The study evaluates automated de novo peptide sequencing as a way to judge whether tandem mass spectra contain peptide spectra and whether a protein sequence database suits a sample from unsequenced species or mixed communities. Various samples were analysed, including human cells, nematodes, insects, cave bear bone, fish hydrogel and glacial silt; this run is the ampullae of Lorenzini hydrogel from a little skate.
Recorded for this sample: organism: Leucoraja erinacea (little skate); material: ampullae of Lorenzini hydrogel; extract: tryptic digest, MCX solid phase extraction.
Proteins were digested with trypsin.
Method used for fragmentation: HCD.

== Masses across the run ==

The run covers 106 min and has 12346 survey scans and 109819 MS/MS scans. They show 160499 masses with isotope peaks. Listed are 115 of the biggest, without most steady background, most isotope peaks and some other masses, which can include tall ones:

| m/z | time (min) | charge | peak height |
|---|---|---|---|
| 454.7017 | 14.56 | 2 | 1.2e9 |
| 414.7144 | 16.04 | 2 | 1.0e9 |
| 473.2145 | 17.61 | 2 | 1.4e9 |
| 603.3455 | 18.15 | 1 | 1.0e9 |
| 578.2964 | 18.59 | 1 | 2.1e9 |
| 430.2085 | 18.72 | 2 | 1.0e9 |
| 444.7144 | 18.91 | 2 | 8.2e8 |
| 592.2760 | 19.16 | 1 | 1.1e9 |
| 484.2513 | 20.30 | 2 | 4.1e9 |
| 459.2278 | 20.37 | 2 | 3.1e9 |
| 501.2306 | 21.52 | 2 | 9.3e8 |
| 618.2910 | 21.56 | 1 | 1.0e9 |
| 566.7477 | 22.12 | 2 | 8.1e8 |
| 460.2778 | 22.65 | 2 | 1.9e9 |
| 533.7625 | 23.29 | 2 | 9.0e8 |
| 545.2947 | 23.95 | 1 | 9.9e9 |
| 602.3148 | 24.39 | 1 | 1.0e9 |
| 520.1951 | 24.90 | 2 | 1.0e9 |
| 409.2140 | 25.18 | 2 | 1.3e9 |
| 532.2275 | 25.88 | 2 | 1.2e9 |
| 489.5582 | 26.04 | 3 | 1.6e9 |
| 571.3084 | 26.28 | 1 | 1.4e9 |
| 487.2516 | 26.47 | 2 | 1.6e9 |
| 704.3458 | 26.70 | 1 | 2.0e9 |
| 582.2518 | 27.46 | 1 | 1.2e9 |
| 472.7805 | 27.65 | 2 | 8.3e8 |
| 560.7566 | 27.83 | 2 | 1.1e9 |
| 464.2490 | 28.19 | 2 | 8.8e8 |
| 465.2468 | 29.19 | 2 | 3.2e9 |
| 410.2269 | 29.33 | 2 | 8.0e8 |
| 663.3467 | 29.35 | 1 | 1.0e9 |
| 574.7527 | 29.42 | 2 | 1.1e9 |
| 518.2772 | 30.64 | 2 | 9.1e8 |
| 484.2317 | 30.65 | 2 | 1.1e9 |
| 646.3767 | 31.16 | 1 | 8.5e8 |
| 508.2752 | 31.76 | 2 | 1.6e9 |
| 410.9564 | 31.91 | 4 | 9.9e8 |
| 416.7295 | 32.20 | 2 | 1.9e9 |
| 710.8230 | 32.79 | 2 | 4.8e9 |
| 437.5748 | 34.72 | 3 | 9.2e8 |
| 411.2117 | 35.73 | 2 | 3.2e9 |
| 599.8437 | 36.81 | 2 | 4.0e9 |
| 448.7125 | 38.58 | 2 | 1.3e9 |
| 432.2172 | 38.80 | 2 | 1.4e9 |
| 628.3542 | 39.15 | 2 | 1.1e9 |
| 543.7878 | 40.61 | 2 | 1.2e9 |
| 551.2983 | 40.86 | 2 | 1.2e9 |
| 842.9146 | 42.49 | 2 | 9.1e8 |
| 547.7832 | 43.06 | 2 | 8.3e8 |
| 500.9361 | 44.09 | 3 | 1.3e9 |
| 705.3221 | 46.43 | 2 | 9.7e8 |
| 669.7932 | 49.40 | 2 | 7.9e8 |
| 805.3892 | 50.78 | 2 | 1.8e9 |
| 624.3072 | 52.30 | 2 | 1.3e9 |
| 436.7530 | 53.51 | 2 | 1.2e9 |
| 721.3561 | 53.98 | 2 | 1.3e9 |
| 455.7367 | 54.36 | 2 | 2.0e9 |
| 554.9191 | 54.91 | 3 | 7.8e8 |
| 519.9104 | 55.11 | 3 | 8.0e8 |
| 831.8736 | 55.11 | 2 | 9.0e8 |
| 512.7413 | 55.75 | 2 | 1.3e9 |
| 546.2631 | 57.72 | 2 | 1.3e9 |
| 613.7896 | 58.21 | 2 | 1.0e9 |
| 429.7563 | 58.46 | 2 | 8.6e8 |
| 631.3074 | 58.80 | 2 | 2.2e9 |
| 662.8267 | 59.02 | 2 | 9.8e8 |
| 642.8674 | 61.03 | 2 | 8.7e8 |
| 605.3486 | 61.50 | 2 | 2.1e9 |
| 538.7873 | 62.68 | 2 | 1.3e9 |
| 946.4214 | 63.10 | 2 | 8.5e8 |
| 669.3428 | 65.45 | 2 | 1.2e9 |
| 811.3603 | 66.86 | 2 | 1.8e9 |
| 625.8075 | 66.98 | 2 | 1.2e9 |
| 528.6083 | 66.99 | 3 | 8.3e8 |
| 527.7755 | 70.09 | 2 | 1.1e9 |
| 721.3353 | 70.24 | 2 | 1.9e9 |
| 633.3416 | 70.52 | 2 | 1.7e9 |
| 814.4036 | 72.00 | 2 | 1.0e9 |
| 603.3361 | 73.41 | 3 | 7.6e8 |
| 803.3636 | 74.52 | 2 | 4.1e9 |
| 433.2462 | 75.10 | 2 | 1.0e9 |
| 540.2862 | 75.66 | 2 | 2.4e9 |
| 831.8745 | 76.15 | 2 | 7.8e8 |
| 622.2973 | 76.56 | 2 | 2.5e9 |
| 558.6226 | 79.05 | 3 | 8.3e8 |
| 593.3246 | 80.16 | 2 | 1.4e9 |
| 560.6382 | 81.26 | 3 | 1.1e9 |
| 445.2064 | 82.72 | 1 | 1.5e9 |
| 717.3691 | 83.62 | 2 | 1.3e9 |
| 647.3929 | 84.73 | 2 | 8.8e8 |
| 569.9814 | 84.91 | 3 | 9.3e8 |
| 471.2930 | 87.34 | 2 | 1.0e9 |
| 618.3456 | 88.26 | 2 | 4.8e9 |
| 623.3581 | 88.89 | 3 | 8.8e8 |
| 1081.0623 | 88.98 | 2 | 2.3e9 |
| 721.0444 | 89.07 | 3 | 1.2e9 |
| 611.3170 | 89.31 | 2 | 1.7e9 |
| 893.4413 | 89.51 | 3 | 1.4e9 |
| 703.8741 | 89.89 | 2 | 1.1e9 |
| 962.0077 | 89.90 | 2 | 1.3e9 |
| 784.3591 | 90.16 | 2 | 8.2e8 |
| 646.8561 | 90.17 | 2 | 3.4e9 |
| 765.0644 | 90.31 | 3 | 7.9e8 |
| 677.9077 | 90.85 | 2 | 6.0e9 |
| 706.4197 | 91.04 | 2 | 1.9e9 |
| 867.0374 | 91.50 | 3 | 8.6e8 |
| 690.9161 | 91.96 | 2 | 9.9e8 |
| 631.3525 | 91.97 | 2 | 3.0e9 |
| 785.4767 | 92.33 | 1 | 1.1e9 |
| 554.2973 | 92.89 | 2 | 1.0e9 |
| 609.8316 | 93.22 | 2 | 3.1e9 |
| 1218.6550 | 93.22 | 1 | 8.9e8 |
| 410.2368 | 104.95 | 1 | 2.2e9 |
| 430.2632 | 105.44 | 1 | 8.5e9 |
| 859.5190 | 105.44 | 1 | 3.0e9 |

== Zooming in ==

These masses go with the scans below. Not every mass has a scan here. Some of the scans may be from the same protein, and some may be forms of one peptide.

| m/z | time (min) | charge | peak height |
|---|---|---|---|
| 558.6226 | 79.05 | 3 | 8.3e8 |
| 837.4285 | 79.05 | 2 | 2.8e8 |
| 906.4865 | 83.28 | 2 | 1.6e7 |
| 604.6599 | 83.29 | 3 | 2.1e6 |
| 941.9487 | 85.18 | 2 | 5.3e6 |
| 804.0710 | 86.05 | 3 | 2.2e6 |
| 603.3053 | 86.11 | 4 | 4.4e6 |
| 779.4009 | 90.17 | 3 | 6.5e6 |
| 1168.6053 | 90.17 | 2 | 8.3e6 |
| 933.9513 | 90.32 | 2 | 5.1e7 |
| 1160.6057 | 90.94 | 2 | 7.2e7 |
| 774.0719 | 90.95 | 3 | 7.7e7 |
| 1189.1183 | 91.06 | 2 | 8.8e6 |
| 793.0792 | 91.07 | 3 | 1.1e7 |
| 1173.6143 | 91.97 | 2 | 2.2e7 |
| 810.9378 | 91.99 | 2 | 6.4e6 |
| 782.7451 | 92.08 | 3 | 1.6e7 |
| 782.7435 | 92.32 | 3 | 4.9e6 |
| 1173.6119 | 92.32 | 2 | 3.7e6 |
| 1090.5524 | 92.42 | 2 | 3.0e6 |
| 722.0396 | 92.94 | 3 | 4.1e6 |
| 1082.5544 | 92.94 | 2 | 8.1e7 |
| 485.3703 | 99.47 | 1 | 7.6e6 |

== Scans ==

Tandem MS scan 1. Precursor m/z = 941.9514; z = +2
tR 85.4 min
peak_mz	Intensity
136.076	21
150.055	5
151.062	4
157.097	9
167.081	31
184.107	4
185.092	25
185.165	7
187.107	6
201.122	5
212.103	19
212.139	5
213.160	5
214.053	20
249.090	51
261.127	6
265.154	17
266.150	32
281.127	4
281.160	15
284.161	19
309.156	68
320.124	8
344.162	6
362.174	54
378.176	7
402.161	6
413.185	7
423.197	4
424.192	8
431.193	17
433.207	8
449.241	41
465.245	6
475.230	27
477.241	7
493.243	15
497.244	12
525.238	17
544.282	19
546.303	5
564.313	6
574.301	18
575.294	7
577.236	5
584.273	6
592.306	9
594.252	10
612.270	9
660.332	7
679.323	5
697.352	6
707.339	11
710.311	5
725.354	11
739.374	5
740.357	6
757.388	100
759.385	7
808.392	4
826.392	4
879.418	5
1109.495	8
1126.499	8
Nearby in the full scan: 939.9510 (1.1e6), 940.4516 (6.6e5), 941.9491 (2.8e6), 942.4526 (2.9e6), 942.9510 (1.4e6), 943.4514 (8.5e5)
First choice: TM[Oxidation]LYSITADNPPNPSVF (near certain)
Annotation: 136.076 -> imm(Y), 184.107 -> internal NP-CO, 185.092 -> b2-CH4SO, 187.107 -> internal SV, 201.122 -> internal SI, 212.103 -> internal NP, 249.090 -> b2, 261.127 -> internal M[Oxidation]L, 265.154 -> y2, 266.150 -> internal PSV-H2O, 284.161 -> internal PSV, 309.156 -> internal NPP, 344.162 -> b3-H2O, 362.174 -> b3, 402.161 -> internal TADN, 423.197 -> internal NPPN, 424.192 -> internal M[Oxidation]LY, 449.241 -> y4, 493.243 -> internal PPNPS, 497.244 -> a4, 525.238 -> b4, 584.273 -> a5, 592.306 -> internal PPNPSV, 612.270 -> b5, 660.332 -> y6, 707.339 -> b6-H2O, 725.354 -> b6, 739.374 -> y7-H2O, 740.357 -> y7-NH3, 757.388 -> y7, 808.392 -> b7-H2O, 1126.499 -> b10

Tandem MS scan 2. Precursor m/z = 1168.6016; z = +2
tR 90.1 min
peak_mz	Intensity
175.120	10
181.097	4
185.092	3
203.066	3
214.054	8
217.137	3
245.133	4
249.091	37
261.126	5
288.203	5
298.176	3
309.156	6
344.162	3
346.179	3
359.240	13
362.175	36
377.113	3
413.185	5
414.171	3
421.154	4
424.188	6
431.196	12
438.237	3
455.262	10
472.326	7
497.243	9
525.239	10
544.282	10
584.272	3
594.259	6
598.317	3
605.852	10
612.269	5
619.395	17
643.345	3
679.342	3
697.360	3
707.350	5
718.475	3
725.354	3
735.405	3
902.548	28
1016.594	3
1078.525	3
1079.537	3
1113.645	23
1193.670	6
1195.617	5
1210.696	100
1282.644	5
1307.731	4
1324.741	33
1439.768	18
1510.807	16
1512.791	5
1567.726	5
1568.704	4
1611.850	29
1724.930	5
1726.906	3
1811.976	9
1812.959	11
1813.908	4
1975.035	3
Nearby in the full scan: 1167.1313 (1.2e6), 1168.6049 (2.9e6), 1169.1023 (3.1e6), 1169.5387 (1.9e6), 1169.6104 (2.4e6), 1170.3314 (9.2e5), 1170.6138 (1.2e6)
Relative to scan 1, the neutral mass is about 453.30 Da heavier. The peaks in common include that scan's b2, b3, b4, b5 and b6. Shifted by that mass: that scan's y4 to 902.548 (y8 here), y6 to 1113.645 (y10 here), y7 to 1210.696 (y11 here).
First choice: TM[Oxidation]LYSITADNPPNPSVFIALR (near certain)
Annotation: 175.120 -> y1, 185.092 -> b2-CH4SO, 249.091 -> b2, 261.126 -> internal M[Oxidation]L, 288.203 -> y2, 298.176 -> b3-CH4SO, 309.156 -> internal NPP, 344.162 -> b3-H2O, 359.240 -> y3, 362.175 -> b3, 424.188 -> internal M[Oxidation]LY, 472.326 -> y4, 497.243 -> a4, 525.239 -> b4, 594.259 -> b5-H2O, 605.852 -> y11++, 612.269 -> b5, 619.395 -> y5, 697.360 -> a6, 707.350 -> b6-H2O, 725.354 -> b6, 902.548 -> y8, 1016.594 -> y9, 1113.645 -> y10, 1193.670 -> y11-NH3, 1210.696 -> y11, 1324.741 -> y12, 1439.768 -> y13, 1510.807 -> y14, 1611.850 -> y15, 1724.930 -> y16, 1811.976 -> y17, 1975.035 -> y18

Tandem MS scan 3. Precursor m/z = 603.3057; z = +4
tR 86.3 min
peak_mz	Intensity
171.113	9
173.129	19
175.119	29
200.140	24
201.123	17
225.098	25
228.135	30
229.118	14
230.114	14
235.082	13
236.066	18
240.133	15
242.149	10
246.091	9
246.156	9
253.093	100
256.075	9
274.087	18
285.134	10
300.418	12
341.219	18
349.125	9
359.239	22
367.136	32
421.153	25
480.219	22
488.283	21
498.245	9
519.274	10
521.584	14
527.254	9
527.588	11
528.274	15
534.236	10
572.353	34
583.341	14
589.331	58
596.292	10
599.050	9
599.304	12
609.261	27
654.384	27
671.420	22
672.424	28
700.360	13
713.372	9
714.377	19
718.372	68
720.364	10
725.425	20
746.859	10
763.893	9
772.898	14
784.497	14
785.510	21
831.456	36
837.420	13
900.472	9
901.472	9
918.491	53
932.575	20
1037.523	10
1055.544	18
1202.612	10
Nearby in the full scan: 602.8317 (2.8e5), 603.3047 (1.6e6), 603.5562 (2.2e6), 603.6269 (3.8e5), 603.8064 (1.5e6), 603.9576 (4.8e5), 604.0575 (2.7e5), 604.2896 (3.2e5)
First choice: DHNLEKETQLFHSLETELAR (near certain)
Annotation: 173.129 -> internal SL-CO, 175.119 -> y1, 200.140 -> internal NL-CO, 201.123 -> internal SL, 225.098 -> a2, 228.135 -> internal NL, 230.114 -> internal TQ, 235.082 -> b2-H2O, 242.149 -> internal QL, 246.156 -> y2, 253.093 -> b2, 285.134 -> internal FH, 349.125 -> b3-H2O, 359.239 -> y3, 367.136 -> b3, 480.219 -> b4, 488.283 -> y4, 498.245 -> b12+++, 519.274 -> y9-H2O++, 527.254 -> b13+++, 527.588 -> b13+++ isotope, 528.274 -> y9++, 589.331 -> y5, 596.292 -> b10-NH3++, 599.050 -> precursor-NH3++++, 599.304 -> precursor-NH3++++ isotope, 609.261 -> b5, 700.360 -> y6-H2O, 713.372 -> y12-H2O++, 718.372 -> y6, 746.859 -> b12++, 763.893 -> y13-H2O++, 772.898 -> y13++, 831.456 -> y7, 837.420 -> y14++, 900.472 -> y8-H2O, 901.472 -> y15++, 918.491 -> y8, 1037.523 -> y9-H2O, 1055.544 -> y9, 1202.612 -> y10

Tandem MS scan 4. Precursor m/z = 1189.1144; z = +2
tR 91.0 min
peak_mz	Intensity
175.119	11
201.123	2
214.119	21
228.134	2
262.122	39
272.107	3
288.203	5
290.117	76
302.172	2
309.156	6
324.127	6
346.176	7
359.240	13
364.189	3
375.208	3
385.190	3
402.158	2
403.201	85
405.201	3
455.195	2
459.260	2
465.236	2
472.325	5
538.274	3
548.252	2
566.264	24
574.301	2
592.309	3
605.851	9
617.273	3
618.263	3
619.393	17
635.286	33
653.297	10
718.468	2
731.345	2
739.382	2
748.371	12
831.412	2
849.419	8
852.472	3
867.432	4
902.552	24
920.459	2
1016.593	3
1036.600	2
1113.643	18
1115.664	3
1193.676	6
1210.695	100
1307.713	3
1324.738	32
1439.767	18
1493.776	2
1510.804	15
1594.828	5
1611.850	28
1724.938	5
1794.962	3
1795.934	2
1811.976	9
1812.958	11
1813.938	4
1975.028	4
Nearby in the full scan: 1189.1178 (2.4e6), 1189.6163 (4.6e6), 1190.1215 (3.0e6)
Against scan 2, this peptide measures about 41.03 Da heavier. Shared peaks include scan 2's y11++, y12, y13, y14, y15, y16, y17 and y18. Moved by the same mass: that scan's b2 to 290.117, b3 to 403.201, b4 to 566.264, b5 to 653.297.
First choice: [Carbamidomethyl]-TMLYSITADNPPNPSVFIALR (likely)
Annotation: 175.119 -> y1, 201.123 -> internal SI, 262.122 -> a2, 272.107 -> b2-H2O, 288.203 -> y2, 290.117 -> b2, 302.172 -> internal SIT, 309.156 -> internal NPP, 346.176 -> internal LYS-H2O, 359.240 -> y3, 364.189 -> internal LYS, 375.208 -> a3, 385.190 -> b3-H2O, 403.201 -> b3, 465.236 -> internal YSIT, 472.325 -> y4, 538.274 -> a4, 548.252 -> b4-H2O, 566.264 -> b4, 592.309 -> internal PPNPSV, 605.851 -> y11++, 619.393 -> y5, 635.286 -> b5-H2O, 653.297 -> b5, 718.468 -> y6, 748.371 -> b6-H2O, 849.419 -> b7-H2O, 867.432 -> b7, 902.552 -> y8, 920.459 -> b8-H2O, 1016.593 -> y9, 1113.643 -> y10, 1193.676 -> y11-NH3, 1210.695 -> y11, 1307.713 -> y12-NH3, 1324.738 -> y12, 1439.767 -> y13, 1493.776 -> y14-NH3, 1510.804 -> y14, 1594.828 -> y15-NH3, 1611.850 -> y15, 1724.938 -> y16, 1811.976 -> y17, 1975.028 -> y18

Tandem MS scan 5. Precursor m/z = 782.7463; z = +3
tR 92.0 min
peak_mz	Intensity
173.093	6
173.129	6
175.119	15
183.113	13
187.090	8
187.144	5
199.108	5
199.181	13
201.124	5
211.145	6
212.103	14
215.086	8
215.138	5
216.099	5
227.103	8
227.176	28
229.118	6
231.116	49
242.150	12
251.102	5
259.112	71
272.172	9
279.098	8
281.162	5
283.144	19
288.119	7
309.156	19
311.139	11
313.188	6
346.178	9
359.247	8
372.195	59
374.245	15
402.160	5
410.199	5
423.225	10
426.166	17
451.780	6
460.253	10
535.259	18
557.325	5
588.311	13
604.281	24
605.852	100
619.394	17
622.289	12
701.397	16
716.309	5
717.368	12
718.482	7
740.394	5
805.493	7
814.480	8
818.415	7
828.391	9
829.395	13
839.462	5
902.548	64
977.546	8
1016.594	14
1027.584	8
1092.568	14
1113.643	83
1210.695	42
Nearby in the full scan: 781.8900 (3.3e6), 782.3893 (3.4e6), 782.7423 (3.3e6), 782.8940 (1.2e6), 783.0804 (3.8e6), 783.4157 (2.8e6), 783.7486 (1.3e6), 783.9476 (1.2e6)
Relative to scan 2, the neutral mass is about 10.03 Da heavier. The peaks in common include that scan's y1, y5, y8, y9, y10, y11 and y11++. Shifted by that mass: that scan's b2 to 259.112, b3 to 372.195, b4 to 535.259, b5 to 622.289.
First choice: [Delta:H(2)C(2)]-TMLYSITADNPPNPSVFIALR (very likely)
Annotation: 173.093 -> internal TA, 173.129 -> internal SI-CO, 175.119 -> y1, 183.113 -> internal SI-H2O, 187.144 -> internal IT-CO, 201.124 -> internal SI, 212.103 -> internal NP, 215.138 -> internal IT, 231.116 -> a2, 251.102 -> internal YS, 259.112 -> b2, 288.119 -> internal TAD, 309.156 -> internal NPP, 372.195 -> b3, 402.160 -> internal TADN, 451.780 -> y8++, 535.259 -> b4, 557.325 -> y10++, 604.281 -> b5-H2O, 605.852 -> y11++, 619.394 -> y5, 622.289 -> b5, 717.368 -> b6-H2O, 740.394 -> y20+++, 805.493 -> y7, 818.415 -> b7-H2O, 902.548 -> y8, 1016.594 -> y9, 1113.643 -> y10, 1210.695 -> y11

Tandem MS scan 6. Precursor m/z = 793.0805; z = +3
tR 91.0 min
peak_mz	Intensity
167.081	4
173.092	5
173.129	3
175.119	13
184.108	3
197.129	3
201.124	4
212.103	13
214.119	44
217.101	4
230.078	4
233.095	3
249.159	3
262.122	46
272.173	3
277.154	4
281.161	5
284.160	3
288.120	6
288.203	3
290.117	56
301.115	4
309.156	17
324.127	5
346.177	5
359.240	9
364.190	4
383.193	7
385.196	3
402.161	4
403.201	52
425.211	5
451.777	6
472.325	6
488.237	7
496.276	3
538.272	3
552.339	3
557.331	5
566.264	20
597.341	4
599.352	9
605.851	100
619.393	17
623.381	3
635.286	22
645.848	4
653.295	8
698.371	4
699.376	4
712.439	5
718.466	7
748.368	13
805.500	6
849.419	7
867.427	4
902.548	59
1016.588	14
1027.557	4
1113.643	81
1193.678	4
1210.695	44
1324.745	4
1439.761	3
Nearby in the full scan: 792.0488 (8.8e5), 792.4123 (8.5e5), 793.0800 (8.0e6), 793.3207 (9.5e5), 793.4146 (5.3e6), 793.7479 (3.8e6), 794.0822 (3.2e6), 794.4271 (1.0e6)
Against scan 5, the neutral mass is about 31.00 Da heavier. The peaks in common include that scan's y7, y8, y8++, y9, y10, y10++, y11 and y11++. Shifted by that mass: that scan's b2 to 290.117, b3 to 403.201, b4 to 566.264, b5 to 653.295.
First choice: [Carbamidomethyl]-TMLYSITADNPPNPSVFIALR (likely)
Annotation: 173.092 -> internal TA, 173.129 -> internal SI-CO, 175.119 -> y1, 184.108 -> internal NP-CO, 201.124 -> internal SI, 212.103 -> internal NP, 230.078 -> internal DN, 249.159 -> internal LY-CO, 262.122 -> a2, 277.154 -> internal LY, 284.160 -> internal PSV, 288.120 -> internal TAD, 288.203 -> y2, 290.117 -> b2, 301.115 -> internal ADN, 309.156 -> internal NPP, 359.240 -> y3, 402.161 -> internal TADN, 403.201 -> b3, 451.777 -> y8++, 472.325 -> y4, 538.272 -> a4, 557.331 -> y10++, 566.264 -> b4, 597.341 -> y11-NH3++, 605.851 -> y11++, 619.393 -> y5, 635.286 -> b5-H2O, 653.295 -> b5, 718.466 -> y6, 748.368 -> b6-H2O, 805.500 -> y7, 849.419 -> b7-H2O, 867.427 -> b7, 902.548 -> y8, 1016.588 -> y9, 1113.643 -> y10, 1193.678 -> y11-NH3, 1210.695 -> y11, 1324.745 -> y12, 1439.761 -> y13

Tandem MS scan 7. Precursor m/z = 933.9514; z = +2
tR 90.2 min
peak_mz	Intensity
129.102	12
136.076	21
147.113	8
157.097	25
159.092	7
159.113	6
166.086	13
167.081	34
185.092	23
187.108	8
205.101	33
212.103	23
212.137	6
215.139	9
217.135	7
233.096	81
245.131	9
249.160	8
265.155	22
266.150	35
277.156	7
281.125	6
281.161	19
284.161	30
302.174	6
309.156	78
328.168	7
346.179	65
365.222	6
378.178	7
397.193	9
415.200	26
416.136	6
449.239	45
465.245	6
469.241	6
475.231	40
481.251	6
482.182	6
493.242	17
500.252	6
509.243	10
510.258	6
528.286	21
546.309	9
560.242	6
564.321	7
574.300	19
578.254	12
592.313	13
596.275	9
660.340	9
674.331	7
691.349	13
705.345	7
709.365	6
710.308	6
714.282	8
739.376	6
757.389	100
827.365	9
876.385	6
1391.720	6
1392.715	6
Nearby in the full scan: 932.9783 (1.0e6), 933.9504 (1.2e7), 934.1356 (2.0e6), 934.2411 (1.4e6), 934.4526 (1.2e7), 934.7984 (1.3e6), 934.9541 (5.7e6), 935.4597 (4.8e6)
Compared with scan 1, the neutral mass is about 16.00 Da lighter. Shared peaks include scan 1's y2, y4, y6 and y7. Moved by the same mass: that scan's b2 to 233.096, b3 to 346.179, b4 to 509.243, b5 to 596.275, b6 to 709.365.
First choice: TMLYSITADNPPNPSVF (near certain)
Annotation: 136.076 -> imm(Y), 157.097 -> internal PS-CO, 159.113 -> internal SV-CO, 166.086 -> y1, 167.081 -> internal PS-H2O, 185.092 -> internal PS, 187.108 -> internal SV, 205.101 -> a2, 212.103 -> internal NP, 215.139 -> internal IT, 217.135 -> internal ML-CO, 233.096 -> b2, 245.131 -> internal ML, 249.160 -> internal LY-CO, 265.155 -> y2, 266.150 -> internal PSV-H2O, 277.156 -> internal LY, 284.161 -> internal PSV, 309.156 -> internal NPP, 328.168 -> b3-H2O, 346.179 -> b3, 449.239 -> y4, 481.251 -> a4, 493.242 -> internal PPNPS, 509.243 -> b4, 592.313 -> internal PPNPSV, 596.275 -> b5, 660.340 -> y6, 691.349 -> b6-H2O, 709.365 -> b6, 739.376 -> y7-H2O, 757.389 -> y7

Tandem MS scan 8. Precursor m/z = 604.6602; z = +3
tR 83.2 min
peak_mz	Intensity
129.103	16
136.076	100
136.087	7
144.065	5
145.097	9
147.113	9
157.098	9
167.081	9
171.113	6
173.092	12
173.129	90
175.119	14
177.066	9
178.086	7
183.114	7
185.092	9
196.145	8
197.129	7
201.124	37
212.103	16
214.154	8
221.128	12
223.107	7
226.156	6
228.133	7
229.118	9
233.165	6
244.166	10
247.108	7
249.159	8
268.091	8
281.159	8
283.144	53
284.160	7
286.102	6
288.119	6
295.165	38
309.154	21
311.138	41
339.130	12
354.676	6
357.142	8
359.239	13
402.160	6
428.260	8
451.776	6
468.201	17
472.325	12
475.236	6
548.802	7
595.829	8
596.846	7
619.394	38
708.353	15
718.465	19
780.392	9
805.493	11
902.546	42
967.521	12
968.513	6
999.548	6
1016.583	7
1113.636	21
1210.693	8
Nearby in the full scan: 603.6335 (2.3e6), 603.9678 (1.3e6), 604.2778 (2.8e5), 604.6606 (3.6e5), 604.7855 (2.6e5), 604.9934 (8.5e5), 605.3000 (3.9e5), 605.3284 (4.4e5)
Against scan 2, the neutral mass is about 524.23 Da lighter. Shared peaks include that scan's y1, y3, y4, y5, y8, y9, y10 and y11. Moved by the same mass: that scan's b6 to 201.124 (b2 here).
First choice: SITADNPPNPSVFIALR (near certain)
Annotation: 173.129 -> a2, 175.119 -> y1, 183.114 -> b2-H2O, 201.124 -> b2, 284.160 -> b3-H2O, 288.119 -> internal TAD, 309.154 -> internal NPP, 359.239 -> y3, 402.160 -> internal TADN, 451.776 -> y8++, 472.325 -> y4, 596.846 -> y11-H2O++, 619.394 -> y5, 718.465 -> y6, 805.493 -> y7, 902.546 -> y8, 1016.583 -> y9, 1113.636 -> y10, 1210.693 -> y11

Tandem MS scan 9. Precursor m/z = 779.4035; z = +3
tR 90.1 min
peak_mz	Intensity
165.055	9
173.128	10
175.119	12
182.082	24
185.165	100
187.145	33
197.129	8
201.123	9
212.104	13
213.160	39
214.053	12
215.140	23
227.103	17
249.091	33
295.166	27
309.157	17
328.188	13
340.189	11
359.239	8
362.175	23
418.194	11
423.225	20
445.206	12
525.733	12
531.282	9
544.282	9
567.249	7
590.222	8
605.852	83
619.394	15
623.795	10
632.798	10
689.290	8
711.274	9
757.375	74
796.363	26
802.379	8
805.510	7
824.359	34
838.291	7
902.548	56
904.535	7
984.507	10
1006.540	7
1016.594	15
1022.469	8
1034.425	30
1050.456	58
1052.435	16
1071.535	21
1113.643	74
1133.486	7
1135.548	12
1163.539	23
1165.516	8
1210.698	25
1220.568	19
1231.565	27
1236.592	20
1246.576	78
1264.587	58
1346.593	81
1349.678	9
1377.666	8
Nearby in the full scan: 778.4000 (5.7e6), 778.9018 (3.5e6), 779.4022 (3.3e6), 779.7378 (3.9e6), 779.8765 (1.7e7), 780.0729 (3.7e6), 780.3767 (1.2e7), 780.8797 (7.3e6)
Same neutral mass as scan 2, at another charge and at about the same time. The peaks in common include scan 2's y1, y3, y5, y8, y9, y10, y11 and y11++.
First choice: TM[Oxidation]LYSITADNPPNPSVFIALR (very likely)
Annotation: 175.119 -> y1, 249.091 -> b2, 309.157 -> internal NPP, 359.239 -> y3, 362.175 -> b3, 605.852 -> y11++, 619.394 -> y5, 902.548 -> y8, 1016.594 -> y9, 1113.643 -> y10, 1210.698 -> y11

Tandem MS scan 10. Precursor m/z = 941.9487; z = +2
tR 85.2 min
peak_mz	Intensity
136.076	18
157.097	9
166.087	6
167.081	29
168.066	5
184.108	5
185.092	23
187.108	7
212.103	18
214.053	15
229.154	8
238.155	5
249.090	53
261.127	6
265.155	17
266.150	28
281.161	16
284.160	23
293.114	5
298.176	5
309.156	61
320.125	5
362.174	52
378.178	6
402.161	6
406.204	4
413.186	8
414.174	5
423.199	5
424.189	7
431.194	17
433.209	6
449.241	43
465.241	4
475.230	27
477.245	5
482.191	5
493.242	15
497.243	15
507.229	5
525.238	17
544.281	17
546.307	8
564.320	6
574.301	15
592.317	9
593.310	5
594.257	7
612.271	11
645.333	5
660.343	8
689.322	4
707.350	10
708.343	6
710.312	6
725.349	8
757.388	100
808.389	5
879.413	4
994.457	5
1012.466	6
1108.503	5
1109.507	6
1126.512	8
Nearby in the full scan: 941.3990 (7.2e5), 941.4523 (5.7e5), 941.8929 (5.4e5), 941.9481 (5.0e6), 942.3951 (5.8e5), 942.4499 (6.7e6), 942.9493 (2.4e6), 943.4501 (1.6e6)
The same precursor as scan 1 and at about the same time. Shared peaks include that scan's b3, b4, b5, b6, b10, y2, y4 and y7.
First choice: TM[Oxidation]LYSITADNPPNPSVF (near certain)
Annotation: 136.076 -> imm(Y), 166.087 -> y1, 184.108 -> internal NP-CO, 185.092 -> b2-CH4SO, 187.108 -> internal SV, 212.103 -> internal NP, 249.090 -> b2, 261.127 -> internal M[Oxidation]L, 265.155 -> y2, 266.150 -> internal PSV-H2O, 284.160 -> internal PSV, 298.176 -> b3-CH4SO, 309.156 -> internal NPP, 362.174 -> b3, 402.161 -> internal TADN, 423.199 -> internal NPPN, 424.189 -> internal M[Oxidation]LY, 449.241 -> y4, 493.242 -> internal PPNPS, 497.243 -> a4, 507.229 -> b4-H2O, 525.238 -> b4, 594.257 -> b5-H2O, 612.271 -> b5, 707.350 -> b6-H2O, 725.349 -> b6, 757.388 -> y7, 808.389 -> b7-H2O, 994.457 -> b9-H2O, 1012.466 -> b9, 1108.503 -> b10-H2O, 1109.507 -> b10-H2O isotope, 1126.512 -> b10

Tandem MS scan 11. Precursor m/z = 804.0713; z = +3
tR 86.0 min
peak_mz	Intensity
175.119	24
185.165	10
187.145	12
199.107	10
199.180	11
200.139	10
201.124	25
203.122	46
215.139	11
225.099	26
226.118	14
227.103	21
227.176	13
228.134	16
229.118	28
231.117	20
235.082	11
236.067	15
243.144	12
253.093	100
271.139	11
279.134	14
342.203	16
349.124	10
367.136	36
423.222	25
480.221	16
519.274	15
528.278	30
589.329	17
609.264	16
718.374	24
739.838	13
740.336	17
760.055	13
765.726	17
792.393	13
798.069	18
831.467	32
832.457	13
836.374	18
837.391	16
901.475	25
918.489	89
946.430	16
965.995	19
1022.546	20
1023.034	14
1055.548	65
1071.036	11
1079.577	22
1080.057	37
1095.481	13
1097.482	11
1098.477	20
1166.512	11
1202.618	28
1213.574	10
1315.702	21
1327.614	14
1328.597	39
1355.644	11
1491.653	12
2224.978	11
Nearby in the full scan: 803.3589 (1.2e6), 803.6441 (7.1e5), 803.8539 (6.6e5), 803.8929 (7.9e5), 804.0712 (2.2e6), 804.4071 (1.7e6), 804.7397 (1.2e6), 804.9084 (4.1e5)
The same neutral mass as scan 3, in a different charge state and at about the same time. Shared peaks include scan 3's y1, y5, y6, y8, y9, y9++, y10 and y15++.
First choice: DHNLEKETQLFHSLETELAR (near certain)
Annotation: 175.119 -> y1, 200.139 -> internal NL-CO, 201.124 -> internal SL, 225.099 -> a2, 228.134 -> internal NL, 235.082 -> b2-H2O, 253.093 -> b2, 349.124 -> b3-H2O, 367.136 -> b3, 480.221 -> b4, 519.274 -> y9-H2O++, 528.278 -> y9++, 589.329 -> y5, 609.264 -> b5, 718.374 -> y6, 765.726 -> y19+++, 798.069 -> precursor-H2O+++, 901.475 -> y15++, 918.489 -> y8, 965.995 -> y16++, 1022.546 -> y17++, 1055.548 -> y9, 1202.618 -> y10, 1315.702 -> y11

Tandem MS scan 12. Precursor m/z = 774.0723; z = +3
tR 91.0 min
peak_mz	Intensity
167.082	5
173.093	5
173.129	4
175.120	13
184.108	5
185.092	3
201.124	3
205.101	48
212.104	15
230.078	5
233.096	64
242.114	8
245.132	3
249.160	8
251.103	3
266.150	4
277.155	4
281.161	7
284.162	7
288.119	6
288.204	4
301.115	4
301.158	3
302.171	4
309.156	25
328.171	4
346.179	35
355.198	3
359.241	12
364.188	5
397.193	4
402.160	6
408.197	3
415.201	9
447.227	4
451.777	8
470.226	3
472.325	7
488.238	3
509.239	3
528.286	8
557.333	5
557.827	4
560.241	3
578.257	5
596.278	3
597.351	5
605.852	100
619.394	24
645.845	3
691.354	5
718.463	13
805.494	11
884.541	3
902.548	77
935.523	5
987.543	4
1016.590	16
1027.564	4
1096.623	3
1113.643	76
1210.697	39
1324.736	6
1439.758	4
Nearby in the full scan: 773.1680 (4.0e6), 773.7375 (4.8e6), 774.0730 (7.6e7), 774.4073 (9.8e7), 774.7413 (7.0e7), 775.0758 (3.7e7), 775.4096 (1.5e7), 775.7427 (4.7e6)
Compared with scan 2, this peptide measures about 15.99 Da lighter. Shared peaks include that scan's y5, y8, y9, y10, y11, y11++, y12 and y13. Shifted by that mass: scan 2's b2 to 233.096, b3 to 346.179, b4 to 509.239, b5 to 596.278.
First choice: TMLYSITADNPPNPSVFIALR (near certain)
Annotation: 167.082 -> internal PS-H2O, 173.093 -> internal TA, 173.129 -> internal SI-CO, 175.120 -> y1, 184.108 -> internal NP-CO, 185.092 -> internal PS, 201.124 -> internal SI, 205.101 -> a2, 212.104 -> internal NP, 230.078 -> internal DN, 233.096 -> b2, 245.132 -> internal ML, 249.160 -> internal LY-CO, 251.103 -> internal YS, 266.150 -> internal PSV-H2O, 277.155 -> internal LY, 284.162 -> internal PSV, 288.119 -> internal TAD, 288.204 -> y2, 301.115 -> internal ADN, 302.171 -> internal SIT, 309.156 -> internal NPP, 328.171 -> b3-H2O, 346.179 -> b3, 359.241 -> y3, 364.188 -> internal LYS, 402.160 -> internal TADN, 408.197 -> internal MLY, 451.777 -> y8++, 472.325 -> y4, 509.239 -> b4, 596.278 -> b5, 605.852 -> y11++, 619.394 -> y5, 691.354 -> b6-H2O, 718.463 -> y6, 805.494 -> y7, 884.541 -> y8-H2O, 902.548 -> y8, 1016.590 -> y9, 1096.623 -> y10-NH3, 1113.643 -> y10, 1210.697 -> y11, 1324.736 -> y12, 1439.758 -> y13

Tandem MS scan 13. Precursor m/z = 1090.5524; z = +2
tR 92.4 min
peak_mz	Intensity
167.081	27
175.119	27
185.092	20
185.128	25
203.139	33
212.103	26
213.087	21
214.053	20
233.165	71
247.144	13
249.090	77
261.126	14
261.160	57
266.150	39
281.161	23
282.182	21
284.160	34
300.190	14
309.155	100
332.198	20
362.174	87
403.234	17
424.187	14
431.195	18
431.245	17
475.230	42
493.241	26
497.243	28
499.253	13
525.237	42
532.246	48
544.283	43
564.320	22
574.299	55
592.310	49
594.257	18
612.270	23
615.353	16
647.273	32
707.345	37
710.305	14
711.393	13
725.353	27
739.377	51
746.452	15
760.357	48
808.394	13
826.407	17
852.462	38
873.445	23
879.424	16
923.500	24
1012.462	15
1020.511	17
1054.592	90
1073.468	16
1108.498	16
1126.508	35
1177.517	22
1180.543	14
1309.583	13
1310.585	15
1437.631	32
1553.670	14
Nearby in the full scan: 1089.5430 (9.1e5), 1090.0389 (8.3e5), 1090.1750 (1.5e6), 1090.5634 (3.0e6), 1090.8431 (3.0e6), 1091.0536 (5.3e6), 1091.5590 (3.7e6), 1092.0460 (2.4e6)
Compared with scan 2, the neutral mass is about 156.10 Da lighter. The peaks in common include scan 2's b2, b3, b4, b5 and b6. Moved by the same mass: that scan's y3 to 203.139 (y2 here), y11 to 1054.592 (y10 here).
First choice: TM[Oxidation]LYSITADNPPNPSVFIAL (near certain)
Annotation: 185.092 -> b2-CH4SO, 185.128 -> y2-H2O, 203.139 -> y2, 249.090 -> b2, 266.150 -> internal PSV-H2O, 284.160 -> internal PSV, 309.155 -> internal NPP, 332.198 -> internal FIA, 362.174 -> b3, 424.187 -> internal M[Oxidation]LY, 493.241 -> internal PPNPS, 497.243 -> a4, 525.237 -> b4, 592.310 -> internal PPNPSV, 594.257 -> b5-H2O, 612.270 -> b5, 615.353 -> internal PSVFIA, 707.345 -> b6-H2O, 725.353 -> b6, 808.394 -> b7-H2O, 826.407 -> b7, 879.424 -> b8-H2O, 1012.462 -> b9, 1054.592 -> y10, 1108.498 -> b10-H2O, 1126.508 -> b10

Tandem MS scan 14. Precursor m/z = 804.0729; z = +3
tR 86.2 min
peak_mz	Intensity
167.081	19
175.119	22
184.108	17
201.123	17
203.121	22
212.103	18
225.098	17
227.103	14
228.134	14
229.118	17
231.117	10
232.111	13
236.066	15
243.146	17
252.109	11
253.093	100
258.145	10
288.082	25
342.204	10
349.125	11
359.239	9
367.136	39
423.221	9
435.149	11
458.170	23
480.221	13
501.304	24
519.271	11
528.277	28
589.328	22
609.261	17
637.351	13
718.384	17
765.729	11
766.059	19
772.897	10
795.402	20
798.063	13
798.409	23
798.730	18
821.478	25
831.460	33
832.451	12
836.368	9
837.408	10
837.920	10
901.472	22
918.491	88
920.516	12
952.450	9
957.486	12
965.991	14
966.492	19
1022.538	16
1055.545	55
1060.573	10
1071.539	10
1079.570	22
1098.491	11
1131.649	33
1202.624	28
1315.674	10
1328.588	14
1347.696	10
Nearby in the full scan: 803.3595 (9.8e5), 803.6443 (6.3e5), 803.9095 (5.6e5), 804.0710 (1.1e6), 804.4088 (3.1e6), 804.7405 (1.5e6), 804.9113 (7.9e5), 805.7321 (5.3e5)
Same neutral mass as scan 3, in a different charge state and at about the same time. The peaks in common include scan 3's y6, y7, y8, y9, y9++, y10, y13++ and y15++.
First choice: DHNLEKETQLFHSLETELAR (near certain)
Annotation: 175.119 -> y1, 201.123 -> internal SL, 225.098 -> a2, 228.134 -> internal NL, 252.109 -> internal HN, 253.093 -> b2, 258.145 -> internal EK, 349.125 -> b3-H2O, 359.239 -> y3, 367.136 -> b3, 480.221 -> b4, 519.271 -> y9-H2O++, 528.277 -> y9++, 589.328 -> y5, 609.261 -> b5, 718.384 -> y6, 765.729 -> y19+++, 766.059 -> y19+++ isotope, 772.897 -> y13++, 798.063 -> precursor-H2O+++, 798.409 -> precursor-NH3+++, 831.460 -> y7, 837.920 -> b14-H2O++, 901.472 -> y15++, 918.491 -> y8, 957.486 -> y16-NH3++, 965.991 -> y16++, 966.492 -> y16++ isotope, 1022.538 -> y17++, 1055.545 -> y9, 1079.570 -> y18++, 1202.624 -> y10

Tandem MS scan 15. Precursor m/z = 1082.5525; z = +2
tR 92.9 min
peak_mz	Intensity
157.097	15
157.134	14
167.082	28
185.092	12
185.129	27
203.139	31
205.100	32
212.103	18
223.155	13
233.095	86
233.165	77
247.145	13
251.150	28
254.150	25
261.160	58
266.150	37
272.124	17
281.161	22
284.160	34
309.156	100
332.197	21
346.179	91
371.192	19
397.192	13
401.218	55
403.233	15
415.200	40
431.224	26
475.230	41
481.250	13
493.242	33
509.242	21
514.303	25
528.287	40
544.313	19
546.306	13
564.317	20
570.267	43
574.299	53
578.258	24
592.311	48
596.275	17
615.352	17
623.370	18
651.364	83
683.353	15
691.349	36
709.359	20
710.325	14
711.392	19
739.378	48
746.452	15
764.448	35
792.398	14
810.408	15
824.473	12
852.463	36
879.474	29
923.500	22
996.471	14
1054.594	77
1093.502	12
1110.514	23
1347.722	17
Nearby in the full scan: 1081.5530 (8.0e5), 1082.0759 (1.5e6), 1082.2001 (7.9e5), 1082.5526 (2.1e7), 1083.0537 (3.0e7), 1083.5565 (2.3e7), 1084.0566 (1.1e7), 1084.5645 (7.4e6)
Against scan 13, this peptide measures about 16.00 Da lighter. The peaks in common include scan 13's y2 and y10. Moved by the same mass: that scan's b2 to 233.095, b3 to 346.179, b4 to 509.242, b5 to 596.275, b6 to 709.359.
First choice: TMLYSITADNPPNPSVFIAL (near certain)
Annotation: 185.129 -> y2-H2O, 203.139 -> y2, 205.100 -> a2, 233.095 -> b2, 266.150 -> internal PSV-H2O, 284.160 -> internal PSV, 309.156 -> internal NPP, 332.197 -> internal FIA, 346.179 -> b3, 481.250 -> a4, 493.242 -> internal PPNPS, 509.242 -> b4, 544.313 -> internal PSVFI, 592.311 -> internal PPNPSV, 596.275 -> b5, 615.352 -> internal PSVFIA, 691.349 -> b6-H2O, 709.359 -> b6, 746.452 -> y7, 792.398 -> b7-H2O, 810.408 -> b7, 996.471 -> b9, 1054.594 -> y10, 1110.514 -> b10

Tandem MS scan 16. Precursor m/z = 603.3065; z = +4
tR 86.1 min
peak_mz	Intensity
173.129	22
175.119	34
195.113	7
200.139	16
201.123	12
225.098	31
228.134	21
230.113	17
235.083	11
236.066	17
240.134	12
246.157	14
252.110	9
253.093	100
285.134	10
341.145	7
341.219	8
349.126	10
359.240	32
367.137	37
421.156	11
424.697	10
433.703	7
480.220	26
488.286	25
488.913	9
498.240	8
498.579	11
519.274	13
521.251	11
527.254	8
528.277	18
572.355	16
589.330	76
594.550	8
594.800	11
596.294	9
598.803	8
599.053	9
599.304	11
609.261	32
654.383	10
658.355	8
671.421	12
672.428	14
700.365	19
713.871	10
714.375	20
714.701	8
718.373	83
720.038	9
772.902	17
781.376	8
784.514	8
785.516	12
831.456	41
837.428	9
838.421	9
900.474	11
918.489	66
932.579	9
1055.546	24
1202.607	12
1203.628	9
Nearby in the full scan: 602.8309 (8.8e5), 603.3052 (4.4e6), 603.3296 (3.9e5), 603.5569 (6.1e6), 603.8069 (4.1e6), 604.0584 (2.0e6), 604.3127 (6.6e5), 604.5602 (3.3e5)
The same neutral mass as scan 14, at another charge and at about the same time. Shared peaks include scan 14's y5, y6, y7, y8, y9, y9++, y10 and y13++.
First choice: DHNLEKETQLFHSLETELAR (near certain)
Annotation: 173.129 -> internal SL-CO, 175.119 -> y1, 200.139 -> internal NL-CO, 201.123 -> internal SL, 225.098 -> a2, 228.134 -> internal NL, 230.113 -> internal TQ, 235.083 -> b2-H2O, 246.157 -> y2, 252.110 -> internal HN, 253.093 -> b2, 285.134 -> internal FH, 349.126 -> b3-H2O, 359.240 -> y3, 367.137 -> b3, 424.697 -> b7-H2O++, 433.703 -> b7++, 480.220 -> b4, 488.286 -> y4, 498.240 -> b12+++, 498.579 -> b12+++ isotope, 519.274 -> y9-H2O++, 527.254 -> b13+++, 528.277 -> y9++, 589.330 -> y5, 598.803 -> precursor-H2O++++, 599.053 -> precursor-NH3++++, 599.304 -> precursor-NH3++++ isotope, 609.261 -> b5, 658.355 -> y11++, 700.365 -> y6-H2O, 713.871 -> y12-NH3++, 718.373 -> y6, 720.038 -> y18+++, 772.902 -> y13++, 781.376 -> b13-H2O++, 831.456 -> y7, 837.428 -> y14++, 900.474 -> y8-H2O, 918.489 -> y8, 1055.546 -> y9, 1202.607 -> y10

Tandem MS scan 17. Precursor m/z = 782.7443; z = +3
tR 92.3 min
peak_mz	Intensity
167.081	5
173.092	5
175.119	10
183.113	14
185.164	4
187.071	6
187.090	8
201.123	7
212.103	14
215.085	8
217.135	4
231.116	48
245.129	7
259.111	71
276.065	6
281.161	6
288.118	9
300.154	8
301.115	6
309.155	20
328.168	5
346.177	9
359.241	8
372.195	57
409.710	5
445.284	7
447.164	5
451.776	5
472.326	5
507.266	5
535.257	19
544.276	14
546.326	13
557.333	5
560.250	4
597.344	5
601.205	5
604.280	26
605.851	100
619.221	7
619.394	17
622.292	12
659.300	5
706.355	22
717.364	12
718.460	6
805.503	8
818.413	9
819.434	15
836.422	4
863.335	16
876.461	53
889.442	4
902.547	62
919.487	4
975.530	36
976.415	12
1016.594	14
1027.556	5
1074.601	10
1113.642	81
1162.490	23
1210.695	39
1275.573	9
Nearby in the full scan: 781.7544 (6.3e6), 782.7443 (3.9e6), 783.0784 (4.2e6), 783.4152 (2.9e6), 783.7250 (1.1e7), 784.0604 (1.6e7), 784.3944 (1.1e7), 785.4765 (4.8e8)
Same precursor as scan 5 and at about the same time. Recurring here: that scan's y1, y5, y8, y8++, y9, y10, y11 and y11++.
First choice: [Delta:H(2)C(2)]-TMLYSITADNPPNPSVFIALR (very likely)
Annotation: 173.092 -> internal TA, 175.119 -> y1, 183.113 -> internal SI-H2O, 187.071 -> internal AD, 201.123 -> internal SI, 212.103 -> internal NP, 231.116 -> a2, 259.111 -> b2, 288.118 -> internal TAD, 301.115 -> internal ADN, 309.155 -> internal NPP, 359.241 -> y3, 372.195 -> b3, 445.284 -> internal FIAL, 451.776 -> y8++, 472.326 -> y4, 507.266 -> a4, 535.257 -> b4, 597.344 -> y11-NH3++, 604.280 -> b5-H2O, 605.851 -> y11++, 619.394 -> y5, 622.292 -> b5, 717.364 -> b6-H2O, 718.460 -> y6, 818.413 -> b7-H2O, 836.422 -> b7, 889.442 -> b8-H2O, 902.547 -> y8, 1016.594 -> y9, 1113.642 -> y10, 1210.695 -> y11

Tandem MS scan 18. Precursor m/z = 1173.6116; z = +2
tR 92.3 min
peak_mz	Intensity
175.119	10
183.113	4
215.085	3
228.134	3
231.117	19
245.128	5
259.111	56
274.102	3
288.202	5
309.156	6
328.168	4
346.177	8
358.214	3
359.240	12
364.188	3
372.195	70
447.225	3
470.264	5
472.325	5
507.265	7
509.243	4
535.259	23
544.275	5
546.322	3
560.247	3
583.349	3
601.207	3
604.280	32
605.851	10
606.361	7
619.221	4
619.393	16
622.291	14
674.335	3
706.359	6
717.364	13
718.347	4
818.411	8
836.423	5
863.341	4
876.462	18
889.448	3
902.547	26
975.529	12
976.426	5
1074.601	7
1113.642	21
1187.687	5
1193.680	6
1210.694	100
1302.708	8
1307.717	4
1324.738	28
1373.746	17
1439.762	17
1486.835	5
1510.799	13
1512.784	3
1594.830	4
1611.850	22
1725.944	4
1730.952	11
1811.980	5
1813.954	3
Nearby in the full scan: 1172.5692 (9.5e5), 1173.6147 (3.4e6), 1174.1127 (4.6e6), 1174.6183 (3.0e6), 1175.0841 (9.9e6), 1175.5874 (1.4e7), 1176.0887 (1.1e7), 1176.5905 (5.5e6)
Same neutral mass as scan 17, at another charge and at about the same time. The peaks in common include scan 17's y1, y3, y4, y5, y8, y10, y11 and y11++.
First choice: [Delta:H(2)C(2)]-TMLYSITADNPPNPSVFIALR (very likely)
Annotation: 175.119 -> y1, 231.117 -> a2, 259.111 -> b2, 288.202 -> y2, 309.156 -> internal NPP, 346.177 -> internal LYS-H2O, 359.240 -> y3, 364.188 -> internal LYS, 372.195 -> b3, 472.325 -> y4, 507.265 -> a4, 535.259 -> b4, 604.280 -> b5-H2O, 605.851 -> y11++, 619.393 -> y5, 622.291 -> b5, 717.364 -> b6-H2O, 818.411 -> b7-H2O, 836.423 -> b7, 889.448 -> b8-H2O, 902.547 -> y8, 1113.642 -> y10, 1210.694 -> y11, 1307.717 -> y12-NH3, 1324.738 -> y12, 1439.762 -> y13, 1510.799 -> y14, 1594.830 -> y15-NH3, 1611.850 -> y15, 1811.980 -> y17

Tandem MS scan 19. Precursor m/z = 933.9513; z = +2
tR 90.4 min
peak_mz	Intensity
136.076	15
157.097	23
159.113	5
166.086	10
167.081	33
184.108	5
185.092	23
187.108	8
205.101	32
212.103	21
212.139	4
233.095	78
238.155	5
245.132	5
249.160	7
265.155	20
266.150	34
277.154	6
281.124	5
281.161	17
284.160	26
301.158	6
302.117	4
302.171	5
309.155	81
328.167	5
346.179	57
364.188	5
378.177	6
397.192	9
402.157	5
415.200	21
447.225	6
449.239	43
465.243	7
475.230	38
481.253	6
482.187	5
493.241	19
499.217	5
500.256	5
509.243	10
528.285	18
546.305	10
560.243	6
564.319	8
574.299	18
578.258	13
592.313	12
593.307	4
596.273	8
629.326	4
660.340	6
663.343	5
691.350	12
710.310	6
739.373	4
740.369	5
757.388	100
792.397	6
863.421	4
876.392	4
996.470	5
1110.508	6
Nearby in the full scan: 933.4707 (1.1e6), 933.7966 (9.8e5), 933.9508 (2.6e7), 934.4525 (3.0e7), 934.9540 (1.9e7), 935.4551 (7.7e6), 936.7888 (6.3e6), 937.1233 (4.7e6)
The same precursor as scan 7 and at about the same time. Shared peaks include scan 7's b3, b4, b5, y1, y2, y4, y6 and y7.
First choice: TMLYSITADNPPNPSVF (near certain)
Annotation: 136.076 -> imm(Y), 157.097 -> internal PS-CO, 159.113 -> internal SV-CO, 166.086 -> y1, 167.081 -> internal PS-H2O, 184.108 -> internal NP-CO, 185.092 -> internal PS, 187.108 -> internal SV, 205.101 -> a2, 212.103 -> internal NP, 233.095 -> b2, 245.132 -> internal ML, 249.160 -> internal LY-CO, 265.155 -> y2, 266.150 -> internal PSV-H2O, 277.154 -> internal LY, 284.160 -> internal PSV, 302.171 -> internal SIT, 309.155 -> internal NPP, 328.167 -> b3-H2O, 346.179 -> b3, 364.188 -> internal LYS, 449.239 -> y4, 493.241 -> internal PPNPS, 509.243 -> b4, 578.258 -> b5-H2O, 592.313 -> internal PPNPSV, 596.273 -> b5, 660.340 -> y6, 691.350 -> b6-H2O, 739.373 -> y7-H2O, 740.369 -> y7-NH3, 757.388 -> y7, 792.397 -> b7-H2O, 996.470 -> b9, 1110.508 -> b10

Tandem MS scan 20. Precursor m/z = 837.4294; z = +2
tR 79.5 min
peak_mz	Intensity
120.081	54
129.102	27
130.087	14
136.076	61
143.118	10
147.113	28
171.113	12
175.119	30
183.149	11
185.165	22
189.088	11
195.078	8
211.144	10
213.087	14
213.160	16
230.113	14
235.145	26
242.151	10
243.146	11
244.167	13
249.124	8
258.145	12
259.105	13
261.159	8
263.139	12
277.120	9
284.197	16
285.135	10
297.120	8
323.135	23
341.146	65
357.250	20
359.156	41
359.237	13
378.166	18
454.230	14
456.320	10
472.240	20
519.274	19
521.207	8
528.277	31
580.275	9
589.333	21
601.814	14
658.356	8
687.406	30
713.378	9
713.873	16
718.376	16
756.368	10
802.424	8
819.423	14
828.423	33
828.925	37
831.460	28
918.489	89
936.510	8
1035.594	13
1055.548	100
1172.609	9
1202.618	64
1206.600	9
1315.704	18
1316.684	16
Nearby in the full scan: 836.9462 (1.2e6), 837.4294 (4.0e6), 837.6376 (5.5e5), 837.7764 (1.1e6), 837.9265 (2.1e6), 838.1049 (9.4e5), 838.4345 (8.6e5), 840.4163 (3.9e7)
Against scan 11, this peptide measures about 736.35 Da lighter. Recurring here: scan 11's y1, y5, y6, y8, y9, y9++, y10 and y11.
First choice: ETQLFHSLETELAR (near certain)
Annotation: 120.081 -> imm(F), 175.119 -> y1, 213.087 -> b2-H2O, 230.113 -> internal TQ, 242.151 -> internal QL, 261.159 -> internal LF, 285.135 -> internal FH, 341.146 -> b3-H2O, 359.156 -> b3, 359.237 -> y3, 454.230 -> b4-H2O, 472.240 -> b4, 519.274 -> y9-H2O++, 528.277 -> y9++, 589.333 -> y5, 601.814 -> y10++, 658.356 -> y11++, 713.378 -> y12-H2O++, 713.873 -> y12-NH3++, 718.376 -> y6, 756.368 -> b6, 828.423 -> precursor-H2O++, 828.925 -> precursor-NH3++, 831.460 -> y7, 918.489 -> y8, 1055.548 -> y9, 1202.618 -> y10, 1315.704 -> y11

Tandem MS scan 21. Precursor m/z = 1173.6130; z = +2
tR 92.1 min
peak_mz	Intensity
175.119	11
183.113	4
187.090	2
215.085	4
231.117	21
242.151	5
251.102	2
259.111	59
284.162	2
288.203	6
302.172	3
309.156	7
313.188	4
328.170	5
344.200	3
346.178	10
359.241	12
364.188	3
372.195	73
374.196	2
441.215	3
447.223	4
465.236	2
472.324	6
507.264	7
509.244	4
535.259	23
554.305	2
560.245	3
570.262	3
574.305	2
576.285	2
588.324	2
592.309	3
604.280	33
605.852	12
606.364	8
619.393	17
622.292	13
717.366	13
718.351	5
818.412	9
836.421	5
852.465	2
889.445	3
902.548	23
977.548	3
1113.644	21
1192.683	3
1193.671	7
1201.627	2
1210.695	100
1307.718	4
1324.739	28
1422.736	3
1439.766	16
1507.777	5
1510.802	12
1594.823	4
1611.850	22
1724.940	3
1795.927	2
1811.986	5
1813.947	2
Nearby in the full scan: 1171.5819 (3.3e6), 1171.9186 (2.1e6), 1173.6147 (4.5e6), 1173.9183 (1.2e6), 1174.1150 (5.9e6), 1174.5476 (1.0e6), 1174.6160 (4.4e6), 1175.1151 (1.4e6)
Same neutral mass as scan 17, at another charge and at about the same time. The peaks in common include scan 17's y1, y3, y4, y5, y8, y10, y11 and y11++.
First choice: [Delta:H(2)C(2)]-TMLYSITADNPPNPSVFIALR (very likely)
Annotation: 175.119 -> y1, 231.117 -> a2, 251.102 -> internal YS, 259.111 -> b2, 284.162 -> internal PSV, 288.203 -> y2, 302.172 -> internal SIT, 309.156 -> internal NPP, 344.200 -> a3, 346.178 -> internal LYS-H2O, 359.241 -> y3, 364.188 -> internal LYS, 372.195 -> b3, 465.236 -> internal YSIT, 472.324 -> y4, 507.264 -> a4, 535.259 -> b4, 592.309 -> internal PPNPSV, 604.280 -> b5-H2O, 605.852 -> y11++, 619.393 -> y5, 622.292 -> b5, 717.366 -> b6-H2O, 818.412 -> b7-H2O, 836.421 -> b7, 889.445 -> b8-H2O, 902.548 -> y8, 1113.644 -> y10, 1192.683 -> y11-H2O, 1193.671 -> y11-NH3, 1210.695 -> y11, 1307.718 -> y12-NH3, 1324.739 -> y12, 1422.736 -> y13-NH3, 1439.766 -> y13, 1510.802 -> y14, 1594.823 -> y15-NH3, 1611.850 -> y15, 1724.940 -> y16

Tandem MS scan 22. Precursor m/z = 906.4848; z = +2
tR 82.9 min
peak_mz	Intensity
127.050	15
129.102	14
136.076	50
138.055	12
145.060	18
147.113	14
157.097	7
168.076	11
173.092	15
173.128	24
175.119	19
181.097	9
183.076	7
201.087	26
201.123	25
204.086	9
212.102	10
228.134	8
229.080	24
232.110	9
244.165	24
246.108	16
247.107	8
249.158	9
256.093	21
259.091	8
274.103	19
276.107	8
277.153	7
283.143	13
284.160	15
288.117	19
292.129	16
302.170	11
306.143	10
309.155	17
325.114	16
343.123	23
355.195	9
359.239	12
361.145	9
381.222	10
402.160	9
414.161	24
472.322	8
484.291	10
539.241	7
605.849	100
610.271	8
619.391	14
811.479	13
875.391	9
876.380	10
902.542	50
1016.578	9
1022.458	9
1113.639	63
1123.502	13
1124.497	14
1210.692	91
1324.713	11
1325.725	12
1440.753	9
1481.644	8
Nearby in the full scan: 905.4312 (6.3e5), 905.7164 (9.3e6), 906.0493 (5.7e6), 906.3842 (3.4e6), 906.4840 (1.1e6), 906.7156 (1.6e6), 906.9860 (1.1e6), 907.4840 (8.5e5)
Same neutral mass as scan 8, at another charge and at about the same time. Shared peaks include that scan's y1, y3, y4, y5, y8, y9, y10 and y11.
First choice: SITADNPPNPSVFIALR (near certain)
Annotation: 173.092 -> internal TA, 173.128 -> a2, 175.119 -> y1, 201.123 -> b2, 212.102 -> internal NP, 284.160 -> b3-H2O, 288.117 -> internal TAD, 302.170 -> b3, 309.155 -> internal NPP, 355.195 -> b4-H2O, 359.239 -> y3, 402.160 -> internal TADN, 472.322 -> y4, 605.849 -> y11++, 619.391 -> y5, 902.542 -> y8, 1016.578 -> y9, 1113.639 -> y10, 1210.692 -> y11

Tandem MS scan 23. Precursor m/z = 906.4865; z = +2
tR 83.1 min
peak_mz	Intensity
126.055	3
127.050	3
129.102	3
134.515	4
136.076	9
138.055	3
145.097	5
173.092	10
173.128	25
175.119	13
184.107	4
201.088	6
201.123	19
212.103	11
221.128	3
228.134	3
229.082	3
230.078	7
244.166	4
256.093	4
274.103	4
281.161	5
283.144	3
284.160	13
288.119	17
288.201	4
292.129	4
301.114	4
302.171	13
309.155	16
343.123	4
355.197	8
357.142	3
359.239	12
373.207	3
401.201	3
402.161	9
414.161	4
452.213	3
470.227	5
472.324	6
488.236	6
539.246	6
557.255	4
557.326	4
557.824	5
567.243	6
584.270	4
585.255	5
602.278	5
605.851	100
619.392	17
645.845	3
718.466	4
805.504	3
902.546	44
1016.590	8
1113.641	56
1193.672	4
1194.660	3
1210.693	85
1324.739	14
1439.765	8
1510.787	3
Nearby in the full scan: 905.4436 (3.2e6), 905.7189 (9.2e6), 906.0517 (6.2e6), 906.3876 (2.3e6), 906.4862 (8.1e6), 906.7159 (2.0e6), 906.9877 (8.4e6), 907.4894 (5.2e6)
The same neutral mass as scan 8, at another charge and at about the same time. Shared peaks include scan 8's y3, y4, y5, y6, y8, y9, y10 and y11.
First choice: SITADNPPNPSVFIALR (near certain)
Annotation: 145.097 -> internal TA-CO, 173.092 -> internal TA, 173.128 -> a2, 175.119 -> y1, 184.107 -> internal NP-CO, 201.123 -> b2, 212.103 -> internal NP, 230.078 -> internal DN, 284.160 -> b3-H2O, 288.119 -> internal TAD, 288.201 -> y2, 301.114 -> internal ADN, 302.171 -> b3, 309.155 -> internal NPP, 355.197 -> b4-H2O, 359.239 -> y3, 373.207 -> b4, 401.201 -> internal ITAD, 402.161 -> internal TADN, 470.227 -> b5-H2O, 472.324 -> y4, 488.236 -> b5, 557.326 -> y10++, 557.824 -> y10++ isotope, 584.270 -> b6-H2O, 585.255 -> b6-NH3, 602.278 -> b6, 605.851 -> y11++, 619.392 -> y5, 718.466 -> y6, 902.546 -> y8, 1016.590 -> y9, 1113.641 -> y10, 1193.672 -> y11-NH3, 1210.693 -> y11, 1324.739 -> y12, 1439.765 -> y13, 1510.787 -> y14

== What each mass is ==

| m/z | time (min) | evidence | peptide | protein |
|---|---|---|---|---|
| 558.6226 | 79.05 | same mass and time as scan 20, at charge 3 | ETQLFHSLETELAR | TCN1 |
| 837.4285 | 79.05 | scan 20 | ETQLFHSLETELAR | TCN1 |
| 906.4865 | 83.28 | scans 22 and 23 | SITADNPPNPSVFIALR | TCN1 |
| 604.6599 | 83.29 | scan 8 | SITADNPPNPSVFIALR | TCN1 |
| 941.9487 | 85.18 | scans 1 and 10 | TM[Oxidation]LYSITADNPPNPSVF | TCN1 |
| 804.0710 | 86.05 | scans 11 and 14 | DHNLEKETQLFHSLETELAR | TCN1 |
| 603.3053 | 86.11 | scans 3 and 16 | DHNLEKETQLFHSLETELAR | TCN1 |
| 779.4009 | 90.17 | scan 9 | TM[Oxidation]LYSITADNPPNPSVFIALR | TCN1 |
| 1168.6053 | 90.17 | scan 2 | TM[Oxidation]LYSITADNPPNPSVFIALR | TCN1 |
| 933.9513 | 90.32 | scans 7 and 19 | TMLYSITADNPPNPSVF | TCN1 |
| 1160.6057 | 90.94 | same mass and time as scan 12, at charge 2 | TMLYSITADNPPNPSVFIALR | TCN1 |
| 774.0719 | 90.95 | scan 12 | TMLYSITADNPPNPSVFIALR | TCN1 |
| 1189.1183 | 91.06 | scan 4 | [Carbamidomethyl]-TMLYSITADNPPNPSVFIALR (uncertain) | TCN1, if the peptide is right |
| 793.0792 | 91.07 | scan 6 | [Carbamidomethyl]-TMLYSITADNPPNPSVFIALR (uncertain) | TCN1, if the peptide is right |
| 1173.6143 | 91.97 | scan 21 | [Delta:H(2)C(2)]-TMLYSITADNPPNPSVFIALR | TCN1 |
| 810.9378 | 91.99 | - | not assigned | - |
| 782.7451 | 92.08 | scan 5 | [Delta:H(2)C(2)]-TMLYSITADNPPNPSVFIALR | TCN1 |
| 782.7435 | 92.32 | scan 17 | [Delta:H(2)C(2)]-TMLYSITADNPPNPSVFIALR | TCN1 |
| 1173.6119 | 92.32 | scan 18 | [Delta:H(2)C(2)]-TMLYSITADNPPNPSVFIALR | TCN1 |
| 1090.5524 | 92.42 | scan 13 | TM[Oxidation]LYSITADNPPNPSVFIAL | TCN1 |
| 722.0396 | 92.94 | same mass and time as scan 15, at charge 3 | TMLYSITADNPPNPSVFIAL | TCN1 |
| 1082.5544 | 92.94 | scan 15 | TMLYSITADNPPNPSVFIAL | TCN1 |
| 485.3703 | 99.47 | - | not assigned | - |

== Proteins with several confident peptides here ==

- Scans 1, 2, 3, 5, 7, 8, 9, 10, 11, 12, 13, 14, 15, 16, 17, 18, 19, 20, 21, 22 and 23: 6 peptides of Transcobalamin 1 (TCN1, A0A0B4UD87, Leucoraja erinaceus). These scans cover residues 34-54 and 58-77 of its 417 residues. Scans 4 and 6 may belong here too.